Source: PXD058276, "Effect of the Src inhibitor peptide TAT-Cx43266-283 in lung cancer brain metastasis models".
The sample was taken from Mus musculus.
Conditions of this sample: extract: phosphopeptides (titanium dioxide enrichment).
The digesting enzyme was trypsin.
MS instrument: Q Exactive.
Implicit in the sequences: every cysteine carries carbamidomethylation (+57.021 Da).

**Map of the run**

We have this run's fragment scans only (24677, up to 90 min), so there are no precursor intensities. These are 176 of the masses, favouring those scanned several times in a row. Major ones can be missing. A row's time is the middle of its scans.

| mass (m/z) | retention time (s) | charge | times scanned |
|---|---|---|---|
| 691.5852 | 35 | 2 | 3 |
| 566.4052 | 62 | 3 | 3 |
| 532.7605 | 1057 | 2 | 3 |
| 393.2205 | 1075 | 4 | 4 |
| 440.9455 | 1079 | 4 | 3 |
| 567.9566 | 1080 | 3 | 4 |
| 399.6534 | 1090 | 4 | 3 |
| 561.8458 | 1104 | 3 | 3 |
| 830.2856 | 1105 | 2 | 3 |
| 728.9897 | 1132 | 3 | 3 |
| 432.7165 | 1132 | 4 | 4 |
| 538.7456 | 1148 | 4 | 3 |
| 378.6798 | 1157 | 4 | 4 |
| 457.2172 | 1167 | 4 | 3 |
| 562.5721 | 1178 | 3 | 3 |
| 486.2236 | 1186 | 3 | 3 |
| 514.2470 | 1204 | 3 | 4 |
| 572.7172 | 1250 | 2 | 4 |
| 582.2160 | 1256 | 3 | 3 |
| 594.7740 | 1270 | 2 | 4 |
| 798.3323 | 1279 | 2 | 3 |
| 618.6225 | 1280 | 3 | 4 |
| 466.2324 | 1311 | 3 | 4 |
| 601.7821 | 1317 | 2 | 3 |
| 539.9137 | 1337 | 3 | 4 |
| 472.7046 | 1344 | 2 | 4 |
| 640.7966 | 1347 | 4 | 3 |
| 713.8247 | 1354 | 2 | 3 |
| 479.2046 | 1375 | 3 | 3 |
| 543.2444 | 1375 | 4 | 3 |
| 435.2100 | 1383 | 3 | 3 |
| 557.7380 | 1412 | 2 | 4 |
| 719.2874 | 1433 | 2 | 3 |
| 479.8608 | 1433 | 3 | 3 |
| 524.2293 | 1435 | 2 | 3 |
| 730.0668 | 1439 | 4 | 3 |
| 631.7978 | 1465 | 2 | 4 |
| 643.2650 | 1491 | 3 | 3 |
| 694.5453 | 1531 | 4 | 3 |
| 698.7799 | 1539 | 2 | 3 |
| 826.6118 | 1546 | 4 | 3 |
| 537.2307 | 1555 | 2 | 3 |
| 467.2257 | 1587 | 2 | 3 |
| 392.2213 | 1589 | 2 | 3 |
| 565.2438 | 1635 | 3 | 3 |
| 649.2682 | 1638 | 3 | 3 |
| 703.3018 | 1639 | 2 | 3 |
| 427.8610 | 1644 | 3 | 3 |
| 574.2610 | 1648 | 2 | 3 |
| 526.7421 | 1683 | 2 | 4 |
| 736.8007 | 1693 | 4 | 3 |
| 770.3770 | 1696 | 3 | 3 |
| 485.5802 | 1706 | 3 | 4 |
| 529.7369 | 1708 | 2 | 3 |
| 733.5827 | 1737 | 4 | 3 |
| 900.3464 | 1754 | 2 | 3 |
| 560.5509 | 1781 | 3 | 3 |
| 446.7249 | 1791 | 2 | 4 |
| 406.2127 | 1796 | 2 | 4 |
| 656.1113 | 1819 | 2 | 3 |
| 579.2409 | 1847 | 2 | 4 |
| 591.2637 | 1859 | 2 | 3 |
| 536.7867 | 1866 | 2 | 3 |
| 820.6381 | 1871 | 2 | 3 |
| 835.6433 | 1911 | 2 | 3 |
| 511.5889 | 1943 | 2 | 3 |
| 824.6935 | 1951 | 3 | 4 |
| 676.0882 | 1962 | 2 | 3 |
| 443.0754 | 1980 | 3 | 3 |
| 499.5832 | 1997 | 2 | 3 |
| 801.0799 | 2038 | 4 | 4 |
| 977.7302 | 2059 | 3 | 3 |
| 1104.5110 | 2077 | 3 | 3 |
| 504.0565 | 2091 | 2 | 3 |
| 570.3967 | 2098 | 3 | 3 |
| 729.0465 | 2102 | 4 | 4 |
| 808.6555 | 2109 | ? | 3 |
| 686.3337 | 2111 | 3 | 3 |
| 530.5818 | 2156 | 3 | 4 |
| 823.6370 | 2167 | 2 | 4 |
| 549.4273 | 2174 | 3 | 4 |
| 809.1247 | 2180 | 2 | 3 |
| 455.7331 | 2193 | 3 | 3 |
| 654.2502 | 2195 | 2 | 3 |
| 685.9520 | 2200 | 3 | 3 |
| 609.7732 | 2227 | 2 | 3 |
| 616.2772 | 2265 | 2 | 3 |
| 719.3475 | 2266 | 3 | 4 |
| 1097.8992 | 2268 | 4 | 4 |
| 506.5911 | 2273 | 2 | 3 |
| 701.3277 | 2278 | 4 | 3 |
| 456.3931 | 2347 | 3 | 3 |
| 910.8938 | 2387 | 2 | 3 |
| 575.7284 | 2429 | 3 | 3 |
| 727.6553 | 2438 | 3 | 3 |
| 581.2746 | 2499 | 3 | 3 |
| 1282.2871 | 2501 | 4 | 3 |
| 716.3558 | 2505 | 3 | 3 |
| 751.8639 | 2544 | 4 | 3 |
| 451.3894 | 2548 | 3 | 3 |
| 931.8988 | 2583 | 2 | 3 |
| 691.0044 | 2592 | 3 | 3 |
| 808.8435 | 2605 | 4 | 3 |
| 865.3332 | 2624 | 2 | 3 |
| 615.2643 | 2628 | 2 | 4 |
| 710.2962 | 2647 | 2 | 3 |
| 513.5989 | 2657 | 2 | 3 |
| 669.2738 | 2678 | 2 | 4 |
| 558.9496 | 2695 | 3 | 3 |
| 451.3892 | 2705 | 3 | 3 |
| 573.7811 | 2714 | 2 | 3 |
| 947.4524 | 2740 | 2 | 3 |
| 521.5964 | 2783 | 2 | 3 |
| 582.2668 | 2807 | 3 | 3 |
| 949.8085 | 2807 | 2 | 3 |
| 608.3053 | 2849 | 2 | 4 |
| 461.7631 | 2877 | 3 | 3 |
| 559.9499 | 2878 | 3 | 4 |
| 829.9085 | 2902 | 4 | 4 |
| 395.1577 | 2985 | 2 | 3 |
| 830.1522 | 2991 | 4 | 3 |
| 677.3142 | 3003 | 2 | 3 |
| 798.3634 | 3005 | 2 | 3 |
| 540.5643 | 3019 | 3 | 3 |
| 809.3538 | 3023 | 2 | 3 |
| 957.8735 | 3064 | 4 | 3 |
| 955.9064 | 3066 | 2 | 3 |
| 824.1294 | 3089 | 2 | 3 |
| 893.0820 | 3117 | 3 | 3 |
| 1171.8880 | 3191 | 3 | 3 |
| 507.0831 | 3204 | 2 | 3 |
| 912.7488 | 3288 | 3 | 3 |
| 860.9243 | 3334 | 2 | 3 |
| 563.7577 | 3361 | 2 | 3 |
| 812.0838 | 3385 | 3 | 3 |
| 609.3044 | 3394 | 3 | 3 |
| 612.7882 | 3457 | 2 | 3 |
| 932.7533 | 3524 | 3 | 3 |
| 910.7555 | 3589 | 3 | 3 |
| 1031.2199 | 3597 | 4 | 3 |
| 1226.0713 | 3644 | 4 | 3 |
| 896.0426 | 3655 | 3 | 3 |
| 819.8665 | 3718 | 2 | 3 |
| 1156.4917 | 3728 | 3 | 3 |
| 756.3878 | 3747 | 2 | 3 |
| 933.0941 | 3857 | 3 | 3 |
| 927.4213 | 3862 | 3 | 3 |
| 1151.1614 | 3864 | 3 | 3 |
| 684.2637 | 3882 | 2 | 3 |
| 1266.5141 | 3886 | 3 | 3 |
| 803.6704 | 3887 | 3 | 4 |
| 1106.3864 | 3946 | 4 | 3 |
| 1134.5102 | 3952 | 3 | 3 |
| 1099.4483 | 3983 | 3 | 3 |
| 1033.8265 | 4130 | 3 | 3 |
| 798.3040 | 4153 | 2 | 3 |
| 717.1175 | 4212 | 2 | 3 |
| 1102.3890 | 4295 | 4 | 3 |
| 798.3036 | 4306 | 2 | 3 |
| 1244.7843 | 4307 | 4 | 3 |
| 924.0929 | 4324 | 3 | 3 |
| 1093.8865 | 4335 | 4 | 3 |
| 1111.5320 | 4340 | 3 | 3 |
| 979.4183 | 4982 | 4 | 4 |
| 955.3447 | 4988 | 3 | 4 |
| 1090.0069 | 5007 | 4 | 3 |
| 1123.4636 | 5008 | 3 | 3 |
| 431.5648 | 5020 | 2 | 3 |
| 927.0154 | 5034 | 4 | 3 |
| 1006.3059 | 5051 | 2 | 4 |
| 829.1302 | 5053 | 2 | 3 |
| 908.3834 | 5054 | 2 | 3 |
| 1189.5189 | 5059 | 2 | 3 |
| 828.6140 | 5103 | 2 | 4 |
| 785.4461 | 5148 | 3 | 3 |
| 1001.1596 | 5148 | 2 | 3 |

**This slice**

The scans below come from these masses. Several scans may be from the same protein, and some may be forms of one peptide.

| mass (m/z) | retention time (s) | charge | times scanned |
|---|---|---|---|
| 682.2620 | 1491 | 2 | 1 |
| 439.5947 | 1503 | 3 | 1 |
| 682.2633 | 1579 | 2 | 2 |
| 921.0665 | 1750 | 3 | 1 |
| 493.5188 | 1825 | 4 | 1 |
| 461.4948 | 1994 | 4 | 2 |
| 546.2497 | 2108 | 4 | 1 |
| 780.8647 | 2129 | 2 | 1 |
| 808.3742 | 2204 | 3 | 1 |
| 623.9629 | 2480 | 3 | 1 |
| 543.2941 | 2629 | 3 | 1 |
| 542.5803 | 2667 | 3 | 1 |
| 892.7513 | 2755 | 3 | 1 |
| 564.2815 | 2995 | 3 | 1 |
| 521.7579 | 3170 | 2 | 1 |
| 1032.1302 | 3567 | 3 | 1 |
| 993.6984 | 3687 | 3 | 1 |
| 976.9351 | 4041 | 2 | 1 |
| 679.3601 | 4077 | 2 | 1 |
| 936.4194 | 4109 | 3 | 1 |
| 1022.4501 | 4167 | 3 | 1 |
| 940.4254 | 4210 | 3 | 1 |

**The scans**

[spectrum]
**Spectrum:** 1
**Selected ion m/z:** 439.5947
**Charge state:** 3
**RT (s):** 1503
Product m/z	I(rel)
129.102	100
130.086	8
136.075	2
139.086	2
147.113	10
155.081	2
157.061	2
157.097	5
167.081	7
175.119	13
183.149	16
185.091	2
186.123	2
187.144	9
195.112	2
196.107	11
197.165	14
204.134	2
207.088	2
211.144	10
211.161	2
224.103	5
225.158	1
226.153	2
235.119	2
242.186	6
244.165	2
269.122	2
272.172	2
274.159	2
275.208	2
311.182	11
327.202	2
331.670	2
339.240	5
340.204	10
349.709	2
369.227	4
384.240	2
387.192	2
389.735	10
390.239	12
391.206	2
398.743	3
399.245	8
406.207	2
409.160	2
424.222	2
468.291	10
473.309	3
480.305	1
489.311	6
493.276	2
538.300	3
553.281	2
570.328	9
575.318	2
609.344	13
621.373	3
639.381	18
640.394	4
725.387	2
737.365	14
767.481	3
Sequences that fit:
- KIPLKPS[Phospho]PTKK - 95%
From: Phosphatidylinositol 4-phosphate 5-kinase type-1 alpha (Pip5k1a, P70182)
Interpreted peaks: 129.102 is y_1-H2O; 130.086 is y_1-NH3; 147.113 is y_1; 225.158 is b_2-NH3; 242.186 is b_2; 275.208 is y_2; 339.240 is b_3; 384.240 is y_7-H3PO4²⁺; 424.222 is y_7-H2O²⁺; 473.309 is y_4; 489.311 is y_9-H3PO4²⁺; 538.300 is y_9²⁺; 639.381 is y_6-H3PO4; 737.365 is y_6; 767.481 is y_7-H3PO4

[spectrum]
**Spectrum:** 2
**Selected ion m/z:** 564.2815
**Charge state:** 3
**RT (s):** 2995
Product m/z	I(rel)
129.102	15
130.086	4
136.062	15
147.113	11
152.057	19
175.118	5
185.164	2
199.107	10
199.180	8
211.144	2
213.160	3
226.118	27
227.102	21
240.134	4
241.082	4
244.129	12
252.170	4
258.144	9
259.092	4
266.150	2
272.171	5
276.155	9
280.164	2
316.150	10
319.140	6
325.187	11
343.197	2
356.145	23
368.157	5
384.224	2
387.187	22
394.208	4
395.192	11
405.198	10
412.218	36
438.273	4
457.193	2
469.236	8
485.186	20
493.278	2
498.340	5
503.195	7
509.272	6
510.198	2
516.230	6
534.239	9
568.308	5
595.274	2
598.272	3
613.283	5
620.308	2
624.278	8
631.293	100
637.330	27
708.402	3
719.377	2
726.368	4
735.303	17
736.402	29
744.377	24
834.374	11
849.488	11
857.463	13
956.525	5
Sequences that fit:
- KDS[Phospho]VPQVLLPEEEK - 98%
From: Rho guanine nucleotide exchange factor 6 (Arhgef6, Q8K4I3)
Interpreted peaks: 129.102 is y_1-H2O; 130.086 is y_1-NH3; 147.113 is y_1; 185.164 is VL-CO internal; 211.144 is LP internal; 213.160 is VL internal; 226.118 is b_2-H2O; 227.102 is b_2-NH3; 241.082 is EE-H2O internal; 244.129 is b_2; 258.144 is y_2-H2O; 259.092 is EE internal; 276.155 is y_2; 316.150 is y_5²⁺; 325.187 is VPQ internal; 356.145 is PEE internal; 368.157 is b_6²⁺; 387.187 is y_3-H2O; 405.198 is y_3; 412.218 is b_4-H3PO4; 438.273 is PQVL internal; 485.186 is PEEE internal; 509.272 is b_5-H3PO4; 510.198 is b_4; 516.230 is y_4-H2O; 534.239 is y_4; 613.283 is y_5-H2O; 631.293 is y_5; 637.330 is b_6-H3PO4; 726.368 is y_6-H2O; 735.303 is b_6; 736.402 is b_7-H3PO4; 744.377 is y_6; 834.374 is b_7; 849.488 is b_8-H3PO4; 857.463 is y_7; 956.525 is y_8

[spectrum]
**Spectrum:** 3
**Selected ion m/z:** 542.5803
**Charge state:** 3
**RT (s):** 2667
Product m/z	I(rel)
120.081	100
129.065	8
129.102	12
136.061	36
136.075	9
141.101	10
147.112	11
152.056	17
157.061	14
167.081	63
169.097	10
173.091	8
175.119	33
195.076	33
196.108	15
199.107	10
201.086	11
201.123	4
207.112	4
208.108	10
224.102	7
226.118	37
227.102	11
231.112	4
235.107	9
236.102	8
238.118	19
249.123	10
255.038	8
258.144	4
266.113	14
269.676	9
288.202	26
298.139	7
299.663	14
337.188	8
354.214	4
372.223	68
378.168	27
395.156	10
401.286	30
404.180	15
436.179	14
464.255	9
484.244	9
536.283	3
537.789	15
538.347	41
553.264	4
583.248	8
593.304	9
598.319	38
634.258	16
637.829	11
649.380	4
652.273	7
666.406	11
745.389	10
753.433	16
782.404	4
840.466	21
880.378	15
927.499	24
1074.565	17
Sequences that fit:
- SS[Phospho]PAEFSSSQHLLR - 75%
- S[Phospho]SPAEFSSSQHLLR - 20%
From: GRB2-associated-binding protein 2 (Gab2, Q9Z1S8)
Interpreted peaks for the first candidate: 120.081 is immonium F; 157.061 is b_2-H3PO4; 175.119 is y_1; 255.038 is b_2; 269.676 is y_4²⁺; 288.202 is y_2; 298.139 is PAE internal; 401.286 is y_3; 464.255 is y_8²⁺; 537.789 is y_9²⁺; 538.347 is y_4; 593.304 is y_10-H2O²⁺; 637.829 is y_11²⁺; 649.380 is y_5-NH3; 666.406 is y_5; 753.433 is y_6; 840.466 is y_7; 927.499 is y_8; 1074.565 is y_9

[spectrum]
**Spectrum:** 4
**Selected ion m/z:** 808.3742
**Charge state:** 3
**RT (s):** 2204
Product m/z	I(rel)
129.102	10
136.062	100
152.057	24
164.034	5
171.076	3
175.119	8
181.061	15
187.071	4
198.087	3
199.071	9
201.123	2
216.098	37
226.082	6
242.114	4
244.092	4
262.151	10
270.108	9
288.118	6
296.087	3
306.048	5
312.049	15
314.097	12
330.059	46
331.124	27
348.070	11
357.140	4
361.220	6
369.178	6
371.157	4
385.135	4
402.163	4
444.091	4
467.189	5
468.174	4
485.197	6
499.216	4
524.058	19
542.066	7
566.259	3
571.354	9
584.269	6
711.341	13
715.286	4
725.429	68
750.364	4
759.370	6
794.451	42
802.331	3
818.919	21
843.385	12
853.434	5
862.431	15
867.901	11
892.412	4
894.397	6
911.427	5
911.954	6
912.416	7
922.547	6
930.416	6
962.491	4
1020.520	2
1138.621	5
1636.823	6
Sequences that fit:
- SQDATVSPGSEQSEKS[Phospho]PGPIVSR - 99%
From: Zinc finger C3HC-type protein 1 (Zc3hc1, Q80YV2)
Interpreted peaks: 175.119 is y_1; 187.071 is DA internal; 198.087 is b_2-H2O; 199.071 is b_2-NH3; 201.123 is TV internal; 216.098 is b_2; 242.114 is SPG internal; 244.092 is QD internal; 262.151 is y_2; 270.108 is DAT-H2O internal; 288.118 is DAT internal; 314.097 is b_3-NH3; 331.124 is b_3; 361.220 is y_3; 371.157 is PGSE internal; 385.135 is b_4-NH3; 402.163 is b_4; 485.197 is b_5-H2O; 499.216 is PGSEQ internal; 571.354 is y_5; 584.269 is b_6-H2O; 725.429 is y_7; 794.451 is y_8-H3PO4; 818.919 is y_16-H3PO4²⁺; 843.385 is b_9; 862.431 is y_17-H3PO4²⁺; 867.901 is y_16²⁺; 911.427 is y_17²⁺; 912.416 is b_10-H2O; 922.547 is y_9-H3PO4; 930.416 is b_10; 962.491 is y_19-H3PO4²⁺; 1020.520 is y_9; 1138.621 is y_11-H3PO4; 1636.823 is y_16-H3PO4

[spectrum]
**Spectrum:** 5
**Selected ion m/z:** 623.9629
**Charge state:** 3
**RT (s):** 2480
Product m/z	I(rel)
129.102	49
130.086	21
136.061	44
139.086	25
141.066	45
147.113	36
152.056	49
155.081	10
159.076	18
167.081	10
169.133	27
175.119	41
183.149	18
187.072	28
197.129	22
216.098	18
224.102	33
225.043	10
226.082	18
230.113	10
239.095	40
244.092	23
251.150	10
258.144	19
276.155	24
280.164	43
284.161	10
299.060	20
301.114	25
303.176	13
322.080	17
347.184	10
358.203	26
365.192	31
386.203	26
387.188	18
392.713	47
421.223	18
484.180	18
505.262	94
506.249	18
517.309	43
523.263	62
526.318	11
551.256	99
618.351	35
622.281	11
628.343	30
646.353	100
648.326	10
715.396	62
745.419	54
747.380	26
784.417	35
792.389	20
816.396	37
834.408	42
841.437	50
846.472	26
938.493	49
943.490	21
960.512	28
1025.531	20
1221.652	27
Sequences that fit:
- ADNLHPVSPGS[Phospho]PLTQEK - 99%
From: TNF receptor-associated factor 1 (Traf1, P39428)
Interpreted peaks: 129.102 is y_1-H2O; 130.086 is y_1-NH3; 147.113 is y_1; 155.081 is PG internal; 159.076 is a_2; 169.133 is PV-CO internal; 187.072 is b_2; 197.129 is PV internal; 230.113 is TQ internal; 251.150 is LH internal; 258.144 is y_2-H2O; 276.155 is y_2; 284.161 is PVS internal; 301.114 is b_3; 322.080 is PGS[Phospho] internal; 358.203 is y_6²⁺; 365.192 is b_7-H2O²⁺; 386.203 is y_3-H2O; 387.188 is y_3-NH3; 392.713 is y_7-H3PO4²⁺; 421.223 is y_8-H3PO4²⁺; 505.262 is y_4; 523.263 is a_5; 551.256 is b_5; 618.351 is y_5; 715.396 is y_6; 747.380 is b_7; 784.417 is y_7-H3PO4; 816.396 is b_8-H2O; 834.408 is b_8; 841.437 is y_8-H3PO4; 938.493 is y_9-H3PO4; 1025.531 is y_10-H3PO4; 1221.652 is y_12-H3PO4

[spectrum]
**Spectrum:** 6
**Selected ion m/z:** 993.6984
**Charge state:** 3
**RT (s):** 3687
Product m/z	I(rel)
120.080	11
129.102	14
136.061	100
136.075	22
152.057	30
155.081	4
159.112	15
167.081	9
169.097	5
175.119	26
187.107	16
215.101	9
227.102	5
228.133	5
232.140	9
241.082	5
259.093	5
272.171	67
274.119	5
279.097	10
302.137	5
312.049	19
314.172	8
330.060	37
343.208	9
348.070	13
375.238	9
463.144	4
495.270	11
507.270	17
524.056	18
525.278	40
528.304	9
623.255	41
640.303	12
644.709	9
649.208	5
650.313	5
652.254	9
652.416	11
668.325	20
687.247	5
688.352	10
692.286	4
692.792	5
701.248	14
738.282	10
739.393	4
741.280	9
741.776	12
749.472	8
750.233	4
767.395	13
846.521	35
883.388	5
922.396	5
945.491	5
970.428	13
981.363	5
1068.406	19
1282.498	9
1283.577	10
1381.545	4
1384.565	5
Sequences that fit:
- YDS[Phospho]DGEKS[Phospho]DDNLVVDVSNEDPSS[Phospho]PR - 90%
- YDS[Phospho]DGEKS[Phospho]DDNLVVDVSNEDPS[Phospho]SPR - 5%
From: Transducin-like enhancer protein 4 (Tle4, Q62441)
Interpreted peaks for the first candidate: 136.075 is immonium Y; 175.119 is y_1; 272.171 is y_2; 279.097 is b_2; 302.137 is DVS internal; 314.172 is VVD internal; 463.144 is b_4-H3PO4; 525.278 is y_5-H3PO4; 623.255 is y_5; 640.303 is y_6-H3PO4; 644.709 is b_11-H3PO4²⁺; 649.208 is b_6-H3PO4; 701.248 is b_12-H3PO4²⁺; 738.282 is y_6; 750.233 is b_12²⁺; 883.388 is y_8-H3PO4; 970.428 is y_9-H3PO4; 981.363 is y_8; 1068.406 is y_9; 1282.498 is y_11; 1283.577 is y_12-H3PO4

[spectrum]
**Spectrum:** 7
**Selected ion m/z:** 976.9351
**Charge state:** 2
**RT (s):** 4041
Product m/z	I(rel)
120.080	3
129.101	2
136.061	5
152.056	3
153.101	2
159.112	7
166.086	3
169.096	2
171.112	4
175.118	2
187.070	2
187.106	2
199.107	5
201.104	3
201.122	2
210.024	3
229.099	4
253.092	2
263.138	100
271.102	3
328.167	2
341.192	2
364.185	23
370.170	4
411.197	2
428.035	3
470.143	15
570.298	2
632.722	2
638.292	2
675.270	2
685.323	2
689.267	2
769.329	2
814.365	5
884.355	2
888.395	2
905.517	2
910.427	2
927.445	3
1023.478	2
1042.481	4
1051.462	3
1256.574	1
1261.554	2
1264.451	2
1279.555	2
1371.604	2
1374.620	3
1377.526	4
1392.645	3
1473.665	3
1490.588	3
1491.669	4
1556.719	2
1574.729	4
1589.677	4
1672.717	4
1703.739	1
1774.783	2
Sequences that fit:
- NSS[Phospho]VASEAHGEDLIVTPF - 40%
- NSSVAS[Phospho]EAHGEDLIVTPF - 35%
- NS[Phospho]SVASEAHGEDLIVTPF - 25%
From: 3',5'-cyclic-AMP phosphodiesterase 4A (Pde4a, O89084)
Interpreted peaks for the first candidate: 120.080 is immonium F; 166.086 is y_1; 171.112 is VA internal; 187.070 is GE internal; 199.107 is TP internal; 201.122 is VT internal; 263.138 is y_2; 271.102 is b_3-H3PO4; 364.185 is y_3; 370.170 is b_4-H3PO4; 632.722 is b_12²⁺; 689.267 is b_13²⁺; 1264.451 is b_12; 1279.555 is b_13-H3PO4; 1377.526 is b_13; 1392.645 is b_14-H3PO4; 1589.677 is b_15; 1672.717 is b_16-H2O

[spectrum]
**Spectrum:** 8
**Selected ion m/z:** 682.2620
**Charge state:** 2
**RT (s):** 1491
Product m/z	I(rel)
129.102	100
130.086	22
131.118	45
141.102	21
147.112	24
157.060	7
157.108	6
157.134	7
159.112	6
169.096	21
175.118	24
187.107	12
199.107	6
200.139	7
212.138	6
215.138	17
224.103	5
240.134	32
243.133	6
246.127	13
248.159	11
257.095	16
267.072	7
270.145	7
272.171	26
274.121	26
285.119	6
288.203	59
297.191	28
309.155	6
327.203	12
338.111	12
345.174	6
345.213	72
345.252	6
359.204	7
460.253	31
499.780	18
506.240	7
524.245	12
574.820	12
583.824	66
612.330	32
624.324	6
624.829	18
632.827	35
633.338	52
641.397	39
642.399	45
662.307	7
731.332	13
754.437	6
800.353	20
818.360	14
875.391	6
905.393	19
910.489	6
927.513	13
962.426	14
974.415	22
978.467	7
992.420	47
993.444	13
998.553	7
Sequences that fit:
- LCSSSS[Phospho]SDTSPR - 80%
- LCSSS[Phospho]SSDTSPR - 15%
From: Zinc finger C3HC-type protein 1 (Zc3hc1, Q80YV2)
Interpreted peaks for the first candidate: 157.108 is y_1-H2O; 175.118 is y_1; 246.127 is a_2; 272.171 is y_2; 274.121 is b_2; 359.204 is y_3; 460.253 is y_4; 662.307 is y_6; 731.332 is y_7-H3PO4; 818.360 is y_8-H3PO4; 905.393 is y_9-H3PO4; 992.420 is y_10-H3PO4

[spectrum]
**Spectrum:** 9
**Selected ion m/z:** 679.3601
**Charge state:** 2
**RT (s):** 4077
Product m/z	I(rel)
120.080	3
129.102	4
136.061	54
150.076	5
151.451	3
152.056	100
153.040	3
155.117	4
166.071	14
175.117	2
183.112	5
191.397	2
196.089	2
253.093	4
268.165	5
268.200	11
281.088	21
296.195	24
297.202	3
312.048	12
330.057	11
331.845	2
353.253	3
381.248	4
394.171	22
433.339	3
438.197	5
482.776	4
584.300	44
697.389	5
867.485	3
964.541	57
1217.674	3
Sequences that fit:
- S[Phospho]LLPGLLPGPADK - 90%
From: Enhancer of mRNA-decapping protein 4 (Edc4, Q3UJB9)
Interpreted peaks: 129.102 is y_1-H2O; 183.112 is b_2-H3PO4; 253.093 is a_2; 268.165 is LPG internal; 281.088 is b_2; 296.195 is b_3-H3PO4; 381.248 is LLPG internal; 394.171 is b_3; 438.197 is PGPAD internal; 482.776 is y_10²⁺; 584.300 is y_6; 697.389 is y_7; 867.485 is y_9; 964.541 is y_10

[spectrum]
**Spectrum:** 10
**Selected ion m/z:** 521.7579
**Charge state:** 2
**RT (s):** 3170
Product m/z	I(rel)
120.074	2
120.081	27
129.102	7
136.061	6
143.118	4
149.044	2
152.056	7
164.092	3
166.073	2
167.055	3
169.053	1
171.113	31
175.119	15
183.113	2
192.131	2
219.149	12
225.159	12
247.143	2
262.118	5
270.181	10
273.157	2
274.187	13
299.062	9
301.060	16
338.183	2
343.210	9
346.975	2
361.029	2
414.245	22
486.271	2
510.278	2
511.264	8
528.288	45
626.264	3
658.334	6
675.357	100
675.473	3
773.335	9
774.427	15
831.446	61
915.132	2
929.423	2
Sequences that fit:
- IGVFNAS[Phospho]VR - 99%
From: Ras-related protein Rab-23 (Rab23, Q9D4I9)
Interpreted peaks: 120.081 is immonium F; 143.118 is a_2; 171.113 is b_2; 175.119 is y_1; 219.149 is VF-CO internal; 247.143 is VF internal; 262.118 is FN internal; 270.181 is b_3; 274.187 is y_2; 338.183 is y_6-H3PO4²⁺; 343.210 is y_3-H3PO4; 414.245 is y_4-H3PO4; 528.288 is y_5-H3PO4; 626.264 is y_5; 675.357 is y_6-H3PO4; 773.335 is y_6; 774.427 is y_7-H3PO4; 831.446 is y_8-H3PO4; 929.423 is y_8

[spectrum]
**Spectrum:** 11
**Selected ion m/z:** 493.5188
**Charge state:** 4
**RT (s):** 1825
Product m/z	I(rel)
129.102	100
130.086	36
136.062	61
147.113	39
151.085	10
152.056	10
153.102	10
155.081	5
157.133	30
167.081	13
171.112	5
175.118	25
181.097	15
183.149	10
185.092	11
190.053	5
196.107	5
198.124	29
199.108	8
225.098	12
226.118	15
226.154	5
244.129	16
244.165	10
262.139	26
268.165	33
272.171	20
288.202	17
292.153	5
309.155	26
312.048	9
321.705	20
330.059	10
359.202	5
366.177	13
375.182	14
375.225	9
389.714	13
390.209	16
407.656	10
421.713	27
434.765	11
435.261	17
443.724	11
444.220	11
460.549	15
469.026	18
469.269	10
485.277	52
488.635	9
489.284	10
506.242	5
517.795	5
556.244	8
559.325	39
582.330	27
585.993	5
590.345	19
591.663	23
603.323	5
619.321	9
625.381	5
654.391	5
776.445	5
Sequences that fit:
- KS[Phospho]PDRKPLPTETLRPR - 99%
From: Nibrin (Nbn, Q9R207)
Interpreted peaks: 175.118 is y_1; 198.124 is b_2-H3PO4; 272.171 is y_2; 321.705 is y_5²⁺; 469.026 is p-H3PO4⁴⁺; 485.277 is y_8²⁺; 488.635 is y_12³⁺; 559.325 is y_14³⁺; 590.345 is y_10²⁺; 625.381 is y_5-NH3; 654.391 is y_11²⁺

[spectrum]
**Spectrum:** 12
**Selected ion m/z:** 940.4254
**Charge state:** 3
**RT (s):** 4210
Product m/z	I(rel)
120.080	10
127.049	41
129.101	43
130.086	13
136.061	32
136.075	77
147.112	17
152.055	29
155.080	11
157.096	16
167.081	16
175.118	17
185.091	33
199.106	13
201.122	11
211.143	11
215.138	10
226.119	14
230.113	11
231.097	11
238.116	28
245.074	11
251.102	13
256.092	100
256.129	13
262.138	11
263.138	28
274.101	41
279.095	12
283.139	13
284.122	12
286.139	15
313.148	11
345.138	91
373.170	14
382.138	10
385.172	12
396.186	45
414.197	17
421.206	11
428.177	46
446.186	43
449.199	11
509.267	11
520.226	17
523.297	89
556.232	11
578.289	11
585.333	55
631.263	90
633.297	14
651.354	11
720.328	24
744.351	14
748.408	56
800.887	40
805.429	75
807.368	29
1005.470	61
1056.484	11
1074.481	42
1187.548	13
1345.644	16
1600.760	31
Sequences that fit: unassigned

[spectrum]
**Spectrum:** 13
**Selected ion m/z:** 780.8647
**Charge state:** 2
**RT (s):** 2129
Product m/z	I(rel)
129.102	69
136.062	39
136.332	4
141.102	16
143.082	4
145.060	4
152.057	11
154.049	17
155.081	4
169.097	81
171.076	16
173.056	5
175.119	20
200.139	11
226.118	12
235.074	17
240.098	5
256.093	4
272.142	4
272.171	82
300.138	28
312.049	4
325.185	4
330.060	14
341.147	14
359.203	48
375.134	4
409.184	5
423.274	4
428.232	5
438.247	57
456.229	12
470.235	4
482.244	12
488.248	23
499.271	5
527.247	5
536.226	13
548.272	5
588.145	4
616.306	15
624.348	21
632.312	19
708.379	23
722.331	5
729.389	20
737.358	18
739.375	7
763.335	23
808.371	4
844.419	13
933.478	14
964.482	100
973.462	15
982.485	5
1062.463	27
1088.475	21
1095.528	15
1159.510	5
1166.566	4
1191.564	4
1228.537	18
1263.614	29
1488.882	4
Sequences that fit:
- AKPAMPQDSVPS[Phospho]PR - 99%
From: ATP-citrate synthase (Acly, Q3V117)
Interpreted peaks: 175.119 is y_1; 200.139 is b_2; 272.171 is y_2; 300.138 is PAM internal; 341.147 is PQD internal; 428.232 is KPAM internal; 438.247 is y_4-H3PO4; 482.244 is b_5-NH3; 499.271 is b_5; 527.247 is PQDSV internal; 536.226 is y_4; 548.272 is y_10-H3PO4²⁺; 624.348 is y_6-H3PO4; 632.312 is y_12-H3PO4²⁺; 722.331 is y_6; 739.375 is y_7-H3PO4; 964.482 is y_9-H3PO4; 1062.463 is y_9; 1095.528 is y_10-H3PO4; 1166.566 is y_11-H3PO4; 1263.614 is y_12-H3PO4

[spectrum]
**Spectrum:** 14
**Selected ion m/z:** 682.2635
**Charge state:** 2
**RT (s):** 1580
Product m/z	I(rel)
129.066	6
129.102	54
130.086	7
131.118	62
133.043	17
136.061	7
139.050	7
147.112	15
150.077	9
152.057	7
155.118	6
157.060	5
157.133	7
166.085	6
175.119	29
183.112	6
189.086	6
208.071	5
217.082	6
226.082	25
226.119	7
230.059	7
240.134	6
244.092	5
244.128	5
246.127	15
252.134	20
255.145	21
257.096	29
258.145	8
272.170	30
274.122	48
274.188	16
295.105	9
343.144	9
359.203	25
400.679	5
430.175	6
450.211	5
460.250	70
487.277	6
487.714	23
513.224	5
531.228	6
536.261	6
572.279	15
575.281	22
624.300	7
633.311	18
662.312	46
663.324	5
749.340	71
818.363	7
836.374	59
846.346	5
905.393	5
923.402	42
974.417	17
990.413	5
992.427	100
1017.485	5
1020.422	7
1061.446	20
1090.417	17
Sequences that fit:
- LCS[Phospho]SSSSDTSPR - 95%
From: Zinc finger C3HC-type protein 1 (Zc3hc1, Q80YV2)
Interpreted peaks: 133.043 is immonium C(cam); 175.119 is y_1; 189.086 is TS internal; 217.082 is DT internal; 246.127 is a_2; 255.145 is y_2-NH3; 272.170 is y_2; 274.122 is b_2; 343.144 is b_3-H3PO4; 359.203 is y_3; 430.175 is b_4-H3PO4; 460.250 is y_4; 575.281 is y_5; 662.312 is y_6; 749.340 is y_7; 818.363 is y_8-H2O; 836.374 is y_8; 905.393 is y_9-H2O; 923.402 is y_9; 992.427 is y_10-H3PO4; 1090.417 is y_10

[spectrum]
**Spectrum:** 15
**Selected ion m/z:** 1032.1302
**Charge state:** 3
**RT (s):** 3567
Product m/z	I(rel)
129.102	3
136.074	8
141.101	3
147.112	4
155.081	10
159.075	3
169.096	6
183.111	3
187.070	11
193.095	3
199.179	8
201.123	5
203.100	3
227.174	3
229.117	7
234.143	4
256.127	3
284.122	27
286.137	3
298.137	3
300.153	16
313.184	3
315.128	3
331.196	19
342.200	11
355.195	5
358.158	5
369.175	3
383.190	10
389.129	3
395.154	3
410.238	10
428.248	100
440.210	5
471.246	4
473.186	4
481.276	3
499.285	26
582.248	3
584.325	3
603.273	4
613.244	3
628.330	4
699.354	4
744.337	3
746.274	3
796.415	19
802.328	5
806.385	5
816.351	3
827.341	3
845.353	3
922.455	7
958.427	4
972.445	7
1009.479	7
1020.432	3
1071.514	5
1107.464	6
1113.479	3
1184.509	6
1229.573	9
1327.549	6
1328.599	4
Sequences that fit:
- LIDLEDSADVGEQPGEVGYSGS[Phospho]PAEAPPSK - 98%
From: RalBP1-associated Eps domain-containing protein 1 (Reps1, O54916)
Interpreted peaks: 129.102 is y_1-H2O; 136.074 is immonium Y; 141.101 is PA-CO internal; 147.112 is y_1; 155.081 is PG internal; 159.075 is SA internal; 169.096 is PA internal; 187.070 is AD internal; 199.179 is a_2; 201.123 is ID-CO internal; 227.174 is b_2; 229.117 is ID internal; 234.143 is y_2; 284.122 is PGE internal; 286.137 is ADV internal; 298.137 is PAE internal; 313.184 is y_3-H2O; 315.128 is GEQ internal; 331.196 is y_3; 342.200 is b_3; 358.158 is DLE internal; 369.175 is PAEA internal; 383.190 is PGEV internal; 389.129 is DSAD internal; 410.238 is y_4-H2O; 428.248 is y_4; 440.210 is PGEVG internal; 471.246 is IDLE internal; 473.186 is DLED internal; 481.276 is y_5-H2O; 499.285 is y_5; 584.325 is b_5; 603.273 is PGEVGY internal; 628.330 is y_6; 699.354 is b_6; 796.415 is y_8; 806.385 is y_17-H3PO4²⁺; 922.455 is y_10-H3PO4; 972.445 is b_9; 1020.432 is y_10; 1071.514 is b_10; 1107.464 is y_11; 1229.573 is y_13-H3PO4; 1327.549 is y_13

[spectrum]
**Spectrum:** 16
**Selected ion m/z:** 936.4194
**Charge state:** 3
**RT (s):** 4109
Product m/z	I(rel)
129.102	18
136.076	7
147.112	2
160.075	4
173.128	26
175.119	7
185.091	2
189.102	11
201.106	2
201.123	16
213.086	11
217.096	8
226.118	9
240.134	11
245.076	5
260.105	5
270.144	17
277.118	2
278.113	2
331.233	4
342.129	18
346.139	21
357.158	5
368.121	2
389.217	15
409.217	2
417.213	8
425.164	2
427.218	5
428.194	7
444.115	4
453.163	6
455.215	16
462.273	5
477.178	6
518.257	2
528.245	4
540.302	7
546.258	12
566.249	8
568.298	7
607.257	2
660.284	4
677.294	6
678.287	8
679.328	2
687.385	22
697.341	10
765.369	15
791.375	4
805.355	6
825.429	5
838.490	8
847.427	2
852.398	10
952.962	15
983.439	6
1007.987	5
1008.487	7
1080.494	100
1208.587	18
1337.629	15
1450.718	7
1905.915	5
Sequences that fit:
- SLS[Phospho]FEMQPDELLEKPMSPMQYAR - 90%
- S[Phospho]LSFEMQPDELLEKPMSPMQYAR - 5%
From: Influenza virus NS1A-binding protein homolog (Ivns1abp, Q920Q8)
Interpreted peaks for the first candidate: 136.076 is immonium Y; 173.128 is a_2; 175.119 is y_1; 185.091 is SP internal; 201.123 is b_2; 213.086 is PD internal; 226.118 is QP internal; 245.076 is DE internal; 260.105 is MQ internal; 270.144 is b_3-H3PO4; 277.118 is FE internal; 342.129 is PDE internal; 357.158 is MQP internal; 368.121 is b_3; 409.217 is y_3; 417.213 is b_4-H3PO4; 444.115 is S[Phospho]FE internal; 455.215 is PDEL internal; 546.258 is b_5-H3PO4; 568.298 is PDELL internal; 677.294 is b_6-H3PO4; 697.341 is PDELLE internal; 765.369 is y_6; 805.355 is b_7-H3PO4; 852.398 is y_7; 952.962 is y_16²⁺; 983.439 is y_8; 1007.987 is y_17-H2O²⁺; 1008.487 is y_17-NH3²⁺; 1080.494 is y_9; 1208.587 is y_10; 1337.629 is y_11; 1450.718 is y_12

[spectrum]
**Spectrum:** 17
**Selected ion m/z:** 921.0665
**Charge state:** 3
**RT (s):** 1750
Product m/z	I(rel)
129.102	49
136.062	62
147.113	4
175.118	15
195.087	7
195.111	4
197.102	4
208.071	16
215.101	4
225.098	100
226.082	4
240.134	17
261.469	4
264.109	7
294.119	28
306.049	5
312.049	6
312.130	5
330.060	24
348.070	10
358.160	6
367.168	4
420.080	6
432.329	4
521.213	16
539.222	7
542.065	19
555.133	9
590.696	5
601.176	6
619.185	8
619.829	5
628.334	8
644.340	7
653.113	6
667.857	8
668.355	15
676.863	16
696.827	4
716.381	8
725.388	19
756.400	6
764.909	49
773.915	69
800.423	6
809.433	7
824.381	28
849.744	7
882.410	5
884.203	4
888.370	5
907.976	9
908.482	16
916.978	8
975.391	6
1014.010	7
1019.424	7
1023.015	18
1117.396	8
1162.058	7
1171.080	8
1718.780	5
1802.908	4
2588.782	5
Sequences that fit:
- SHSGT[Phospho]S[Phospho]PDNTAPPPPPPRPQPSHSR - 30%
- SHSGTS[Phospho]PDNT[Phospho]APPPPPPRPQPSHSR - 30%
- SHS[Phospho]GTS[Phospho]PDNTAPPPPPPRPQPSHSR - 25%
From: RalBP1-associated Eps domain-containing protein 1 (Reps1, O54916)
Interpreted peaks for the first candidate: 175.118 is y_1; 195.111 is PP internal; 197.102 is a_2; 225.098 is b_2; 294.119 is b_3-H2O; 312.130 is b_3; 619.185 is b_6-H3PO4; 628.334 is y_11²⁺; 667.857 is y_12-H2O²⁺; 668.355 is y_12-NH3²⁺; 676.863 is y_12²⁺; 716.381 is y_13-H2O²⁺; 725.388 is y_13²⁺; 764.909 is y_14-H2O²⁺; 773.915 is y_14²⁺; 800.423 is y_15-H2O²⁺; 809.433 is y_15²⁺; 907.976 is y_17-H2O²⁺; 908.482 is y_17-H2O²⁺ 13C; 916.978 is y_17²⁺; 1014.010 is y_19-H2O²⁺; 1023.015 is y_19²⁺; 1117.396 is b_11-H3PO4

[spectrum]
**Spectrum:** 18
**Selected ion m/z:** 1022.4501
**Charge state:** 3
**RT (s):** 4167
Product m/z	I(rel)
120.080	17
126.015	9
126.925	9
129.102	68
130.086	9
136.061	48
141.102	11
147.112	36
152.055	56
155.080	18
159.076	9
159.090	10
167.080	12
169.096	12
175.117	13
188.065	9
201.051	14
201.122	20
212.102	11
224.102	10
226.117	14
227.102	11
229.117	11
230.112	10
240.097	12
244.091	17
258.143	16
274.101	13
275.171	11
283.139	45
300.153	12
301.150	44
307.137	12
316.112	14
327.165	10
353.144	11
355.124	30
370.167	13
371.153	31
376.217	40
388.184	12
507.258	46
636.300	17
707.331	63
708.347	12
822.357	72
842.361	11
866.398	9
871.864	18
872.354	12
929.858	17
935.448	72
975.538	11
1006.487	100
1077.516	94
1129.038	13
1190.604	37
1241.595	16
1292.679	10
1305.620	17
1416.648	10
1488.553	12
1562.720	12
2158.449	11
Sequences that fit: no confident match

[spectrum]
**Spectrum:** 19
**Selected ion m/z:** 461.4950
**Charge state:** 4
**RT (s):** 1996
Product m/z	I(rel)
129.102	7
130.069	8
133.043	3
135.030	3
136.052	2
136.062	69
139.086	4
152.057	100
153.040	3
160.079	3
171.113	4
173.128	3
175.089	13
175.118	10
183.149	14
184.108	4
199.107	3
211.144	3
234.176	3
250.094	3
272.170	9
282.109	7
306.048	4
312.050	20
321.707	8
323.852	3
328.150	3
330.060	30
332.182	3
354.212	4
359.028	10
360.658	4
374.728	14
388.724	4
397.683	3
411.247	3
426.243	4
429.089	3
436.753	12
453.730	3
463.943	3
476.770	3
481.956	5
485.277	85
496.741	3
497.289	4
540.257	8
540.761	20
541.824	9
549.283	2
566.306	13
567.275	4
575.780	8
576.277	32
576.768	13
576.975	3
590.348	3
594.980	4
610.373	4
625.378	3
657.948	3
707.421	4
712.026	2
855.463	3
Compared with scan 11, the neutral mass is about 128.10 Da lighter. The peaks in common include that scan's y_1, y_2, y_5²⁺, y_8²⁺ and y_10²⁺.
Sequences that fit:
- S[Phospho]PDRKPLPTETLRPR - 99%
From: Nibrin (Nbn, Q9R207)
Interpreted peaks: 175.118 is y_1; 272.170 is y_2; 282.109 is b_3-H3PO4; 321.707 is y_5²⁺; 323.852 is y_8³⁺; 328.150 is PTE internal; 332.182 is b_6-H3PO4²⁺; 388.724 is b_7-H3PO4²⁺; 411.247 is y_3-NH3; 436.753 is y_7²⁺; 476.770 is y_8-NH3²⁺; 485.277 is y_8²⁺; 541.824 is y_9²⁺; 566.306 is b_5-H3PO4; 590.348 is y_10²⁺; 625.378 is y_5-NH3; 707.421 is PDRKPL internal; 855.463 is y_7-NH3

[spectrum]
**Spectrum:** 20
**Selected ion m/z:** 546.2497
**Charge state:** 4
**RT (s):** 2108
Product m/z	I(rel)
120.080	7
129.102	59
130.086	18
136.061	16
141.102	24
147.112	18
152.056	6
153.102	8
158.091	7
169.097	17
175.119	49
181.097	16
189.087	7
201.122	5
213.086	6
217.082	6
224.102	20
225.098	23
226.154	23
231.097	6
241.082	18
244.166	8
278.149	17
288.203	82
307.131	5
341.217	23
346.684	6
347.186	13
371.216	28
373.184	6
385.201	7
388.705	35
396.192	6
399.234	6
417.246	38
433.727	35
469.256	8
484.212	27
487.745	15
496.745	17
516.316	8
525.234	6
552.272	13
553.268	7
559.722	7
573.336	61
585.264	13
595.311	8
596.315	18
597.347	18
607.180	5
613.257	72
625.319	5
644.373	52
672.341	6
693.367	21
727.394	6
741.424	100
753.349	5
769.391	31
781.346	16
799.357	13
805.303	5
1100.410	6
Sequences that fit: no confident match

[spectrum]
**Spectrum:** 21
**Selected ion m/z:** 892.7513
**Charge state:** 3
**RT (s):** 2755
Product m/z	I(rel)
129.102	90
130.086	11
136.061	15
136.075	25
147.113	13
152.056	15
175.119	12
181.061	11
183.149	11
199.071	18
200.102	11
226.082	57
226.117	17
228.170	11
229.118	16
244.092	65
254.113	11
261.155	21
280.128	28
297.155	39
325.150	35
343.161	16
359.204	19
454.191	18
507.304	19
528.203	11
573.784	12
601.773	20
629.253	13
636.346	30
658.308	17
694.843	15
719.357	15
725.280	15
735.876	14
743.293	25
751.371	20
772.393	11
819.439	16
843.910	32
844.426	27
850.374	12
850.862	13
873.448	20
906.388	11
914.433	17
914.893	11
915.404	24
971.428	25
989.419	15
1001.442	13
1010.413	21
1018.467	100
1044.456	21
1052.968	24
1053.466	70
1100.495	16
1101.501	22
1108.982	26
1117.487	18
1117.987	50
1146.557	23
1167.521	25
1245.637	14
Sequences that fit:
- TSSDHTNPTS[Phospho]PLLVKPSDLSEENK - 90%
From: RalBP1-associated Eps domain-containing protein 1 (Reps1, O54916)
Interpreted peaks: 129.102 is y_1-H2O; 130.086 is y_1-NH3; 147.113 is y_1; 261.155 is y_2; 528.203 is b_5; 573.784 is y_10²⁺; 629.253 is b_6; 719.357 is y_6; 725.280 is b_7-H2O; 743.293 is b_7; 819.439 is y_15-H3PO4²⁺; 1001.442 is y_9-NH3; 1010.413 is b_10-H3PO4; 1018.467 is y_9; 1146.557 is y_10; 1245.637 is y_11

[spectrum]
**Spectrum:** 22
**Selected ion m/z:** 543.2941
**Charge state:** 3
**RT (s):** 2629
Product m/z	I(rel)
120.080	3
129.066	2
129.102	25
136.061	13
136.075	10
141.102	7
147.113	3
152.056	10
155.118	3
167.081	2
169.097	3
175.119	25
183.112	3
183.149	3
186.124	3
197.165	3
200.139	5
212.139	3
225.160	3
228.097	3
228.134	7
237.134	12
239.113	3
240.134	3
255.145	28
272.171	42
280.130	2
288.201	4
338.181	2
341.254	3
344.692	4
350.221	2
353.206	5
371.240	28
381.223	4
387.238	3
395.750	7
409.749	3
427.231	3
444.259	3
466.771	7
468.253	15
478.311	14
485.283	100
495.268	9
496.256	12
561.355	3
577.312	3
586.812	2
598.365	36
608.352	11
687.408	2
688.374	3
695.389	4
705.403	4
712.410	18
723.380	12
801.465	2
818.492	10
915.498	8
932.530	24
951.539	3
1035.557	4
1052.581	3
Sequences that fit:
- KLVHTGS[Phospho]LNINVPR - 80%
- KLVHT[Phospho]GSLNINVPR - 15%
From: 3',5'-cyclic-AMP phosphodiesterase 4A (Pde4a, O89084)
Interpreted peaks for the first candidate: 175.119 is y_1; 186.124 is y_3²⁺; 200.139 is LN-CO internal; 225.160 is b_2-NH3; 228.134 is LN internal; 237.134 is VH internal; 239.113 is HT internal; 255.145 is y_2-NH3; 272.171 is y_2; 338.181 is VHT internal; 341.254 is b_3; 350.221 is LVH internal; 353.206 is b_7-H3PO4²⁺; 371.240 is y_3; 409.749 is b_8-H3PO4²⁺; 466.771 is b_9-H3PO4²⁺; 468.253 is y_4-NH3; 478.311 is b_4; 485.283 is y_4; 561.355 is b_5-H2O; 598.365 is y_5; 695.389 is y_6-NH3; 705.403 is b_7-H3PO4; 712.410 is y_6; 818.492 is b_8-H3PO4; 932.530 is b_9-H3PO4; 951.539 is y_9-H3PO4; 1052.581 is y_10-H3PO4

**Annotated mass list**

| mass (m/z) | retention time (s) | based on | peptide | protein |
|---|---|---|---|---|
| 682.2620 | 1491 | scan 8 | LCSSSS[Phospho]SDTSPR (site uncertain) | Zc3hc1 |
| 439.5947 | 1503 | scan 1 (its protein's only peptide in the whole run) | KIPLKPS[Phospho]PTKK | Pip5k1a (rests on one peptide) |
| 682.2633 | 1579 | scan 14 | LCS[Phospho]SSSSDTSPR | Zc3hc1 |
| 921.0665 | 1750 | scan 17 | SHSGT[Phospho]S[Phospho]PDNTAPPPPPPRPQPSHSR (site uncertain) | Reps1 |
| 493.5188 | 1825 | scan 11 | KS[Phospho]PDRKPLPTETLRPR | Nbn |
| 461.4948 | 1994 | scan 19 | S[Phospho]PDRKPLPTETLRPR | Nbn |
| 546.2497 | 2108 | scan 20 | unknown | - |
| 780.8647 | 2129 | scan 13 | AKPAMPQDSVPS[Phospho]PR | Acly |
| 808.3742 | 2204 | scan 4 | SQDATVSPGSEQSEKS[Phospho]PGPIVSR | Zc3hc1 |
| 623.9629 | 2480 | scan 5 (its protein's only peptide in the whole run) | ADNLHPVSPGS[Phospho]PLTQEK | Traf1 (rests on one peptide) |
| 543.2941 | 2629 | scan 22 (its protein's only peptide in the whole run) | KLVHTGS[Phospho]LNINVPR (site uncertain) | Pde4a (rests on one peptide) |
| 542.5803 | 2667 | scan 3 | SS[Phospho]PAEFSSSQHLLR (site uncertain) | Gab2 |
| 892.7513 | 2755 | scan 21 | TSSDHTNPTS[Phospho]PLLVKPSDLSEENK | Reps1 |
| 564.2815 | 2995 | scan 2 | KDS[Phospho]VPQVLLPEEEK | Arhgef6 |
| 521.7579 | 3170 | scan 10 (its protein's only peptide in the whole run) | IGVFNAS[Phospho]VR | Rab23 (rests on one peptide) |
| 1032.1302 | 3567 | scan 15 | LIDLEDSADVGEQPGEVGYSGS[Phospho]PAEAPPSK | Reps1 |
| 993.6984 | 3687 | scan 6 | YDS[Phospho]DGEKS[Phospho]DDNLVVDVSNEDPSS[Phospho]PR (site uncertain) | Tle4 |
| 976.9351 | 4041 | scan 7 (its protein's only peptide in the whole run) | NSS[Phospho]VASEAHGEDLIVTPF (site uncertain) | Pde4a (rests on one peptide) |
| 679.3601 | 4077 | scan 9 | S[Phospho]LLPGLLPGPADK | Edc4 |
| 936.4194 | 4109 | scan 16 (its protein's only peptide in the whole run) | SLS[Phospho]FEMQPDELLEKPMSPMQYAR (site uncertain) | Ivns1abp (rests on one peptide) |
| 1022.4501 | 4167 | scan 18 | unknown | - |
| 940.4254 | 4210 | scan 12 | unknown | - |

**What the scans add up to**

- Scans 4, 8 and 14: 2 peptides of Zinc finger C3HC-type protein 1 (Zc3hc1, Q80YV2). These scans cover residues 328-350 and 404-415 of its 501 residues.
- Scans 7 and 22: 2 peptides of 3',5'-cyclic-AMP phosphodiesterase 4A (Pde4a, O89084). These scans cover residues 159-176 and 327-340 of its 844 residues.
- Scans 11 and 19: 2 peptides of Nibrin (Nbn, Q9R207). These scans cover residues 532-547 of its 751 residues.
- Scans 15, 17 and 21: 3 peptides of RalBP1-associated Eps domain-containing protein 1 (Reps1, O54916). These scans cover residues 371-400, 473-496 and 534-558 of its 795 residues.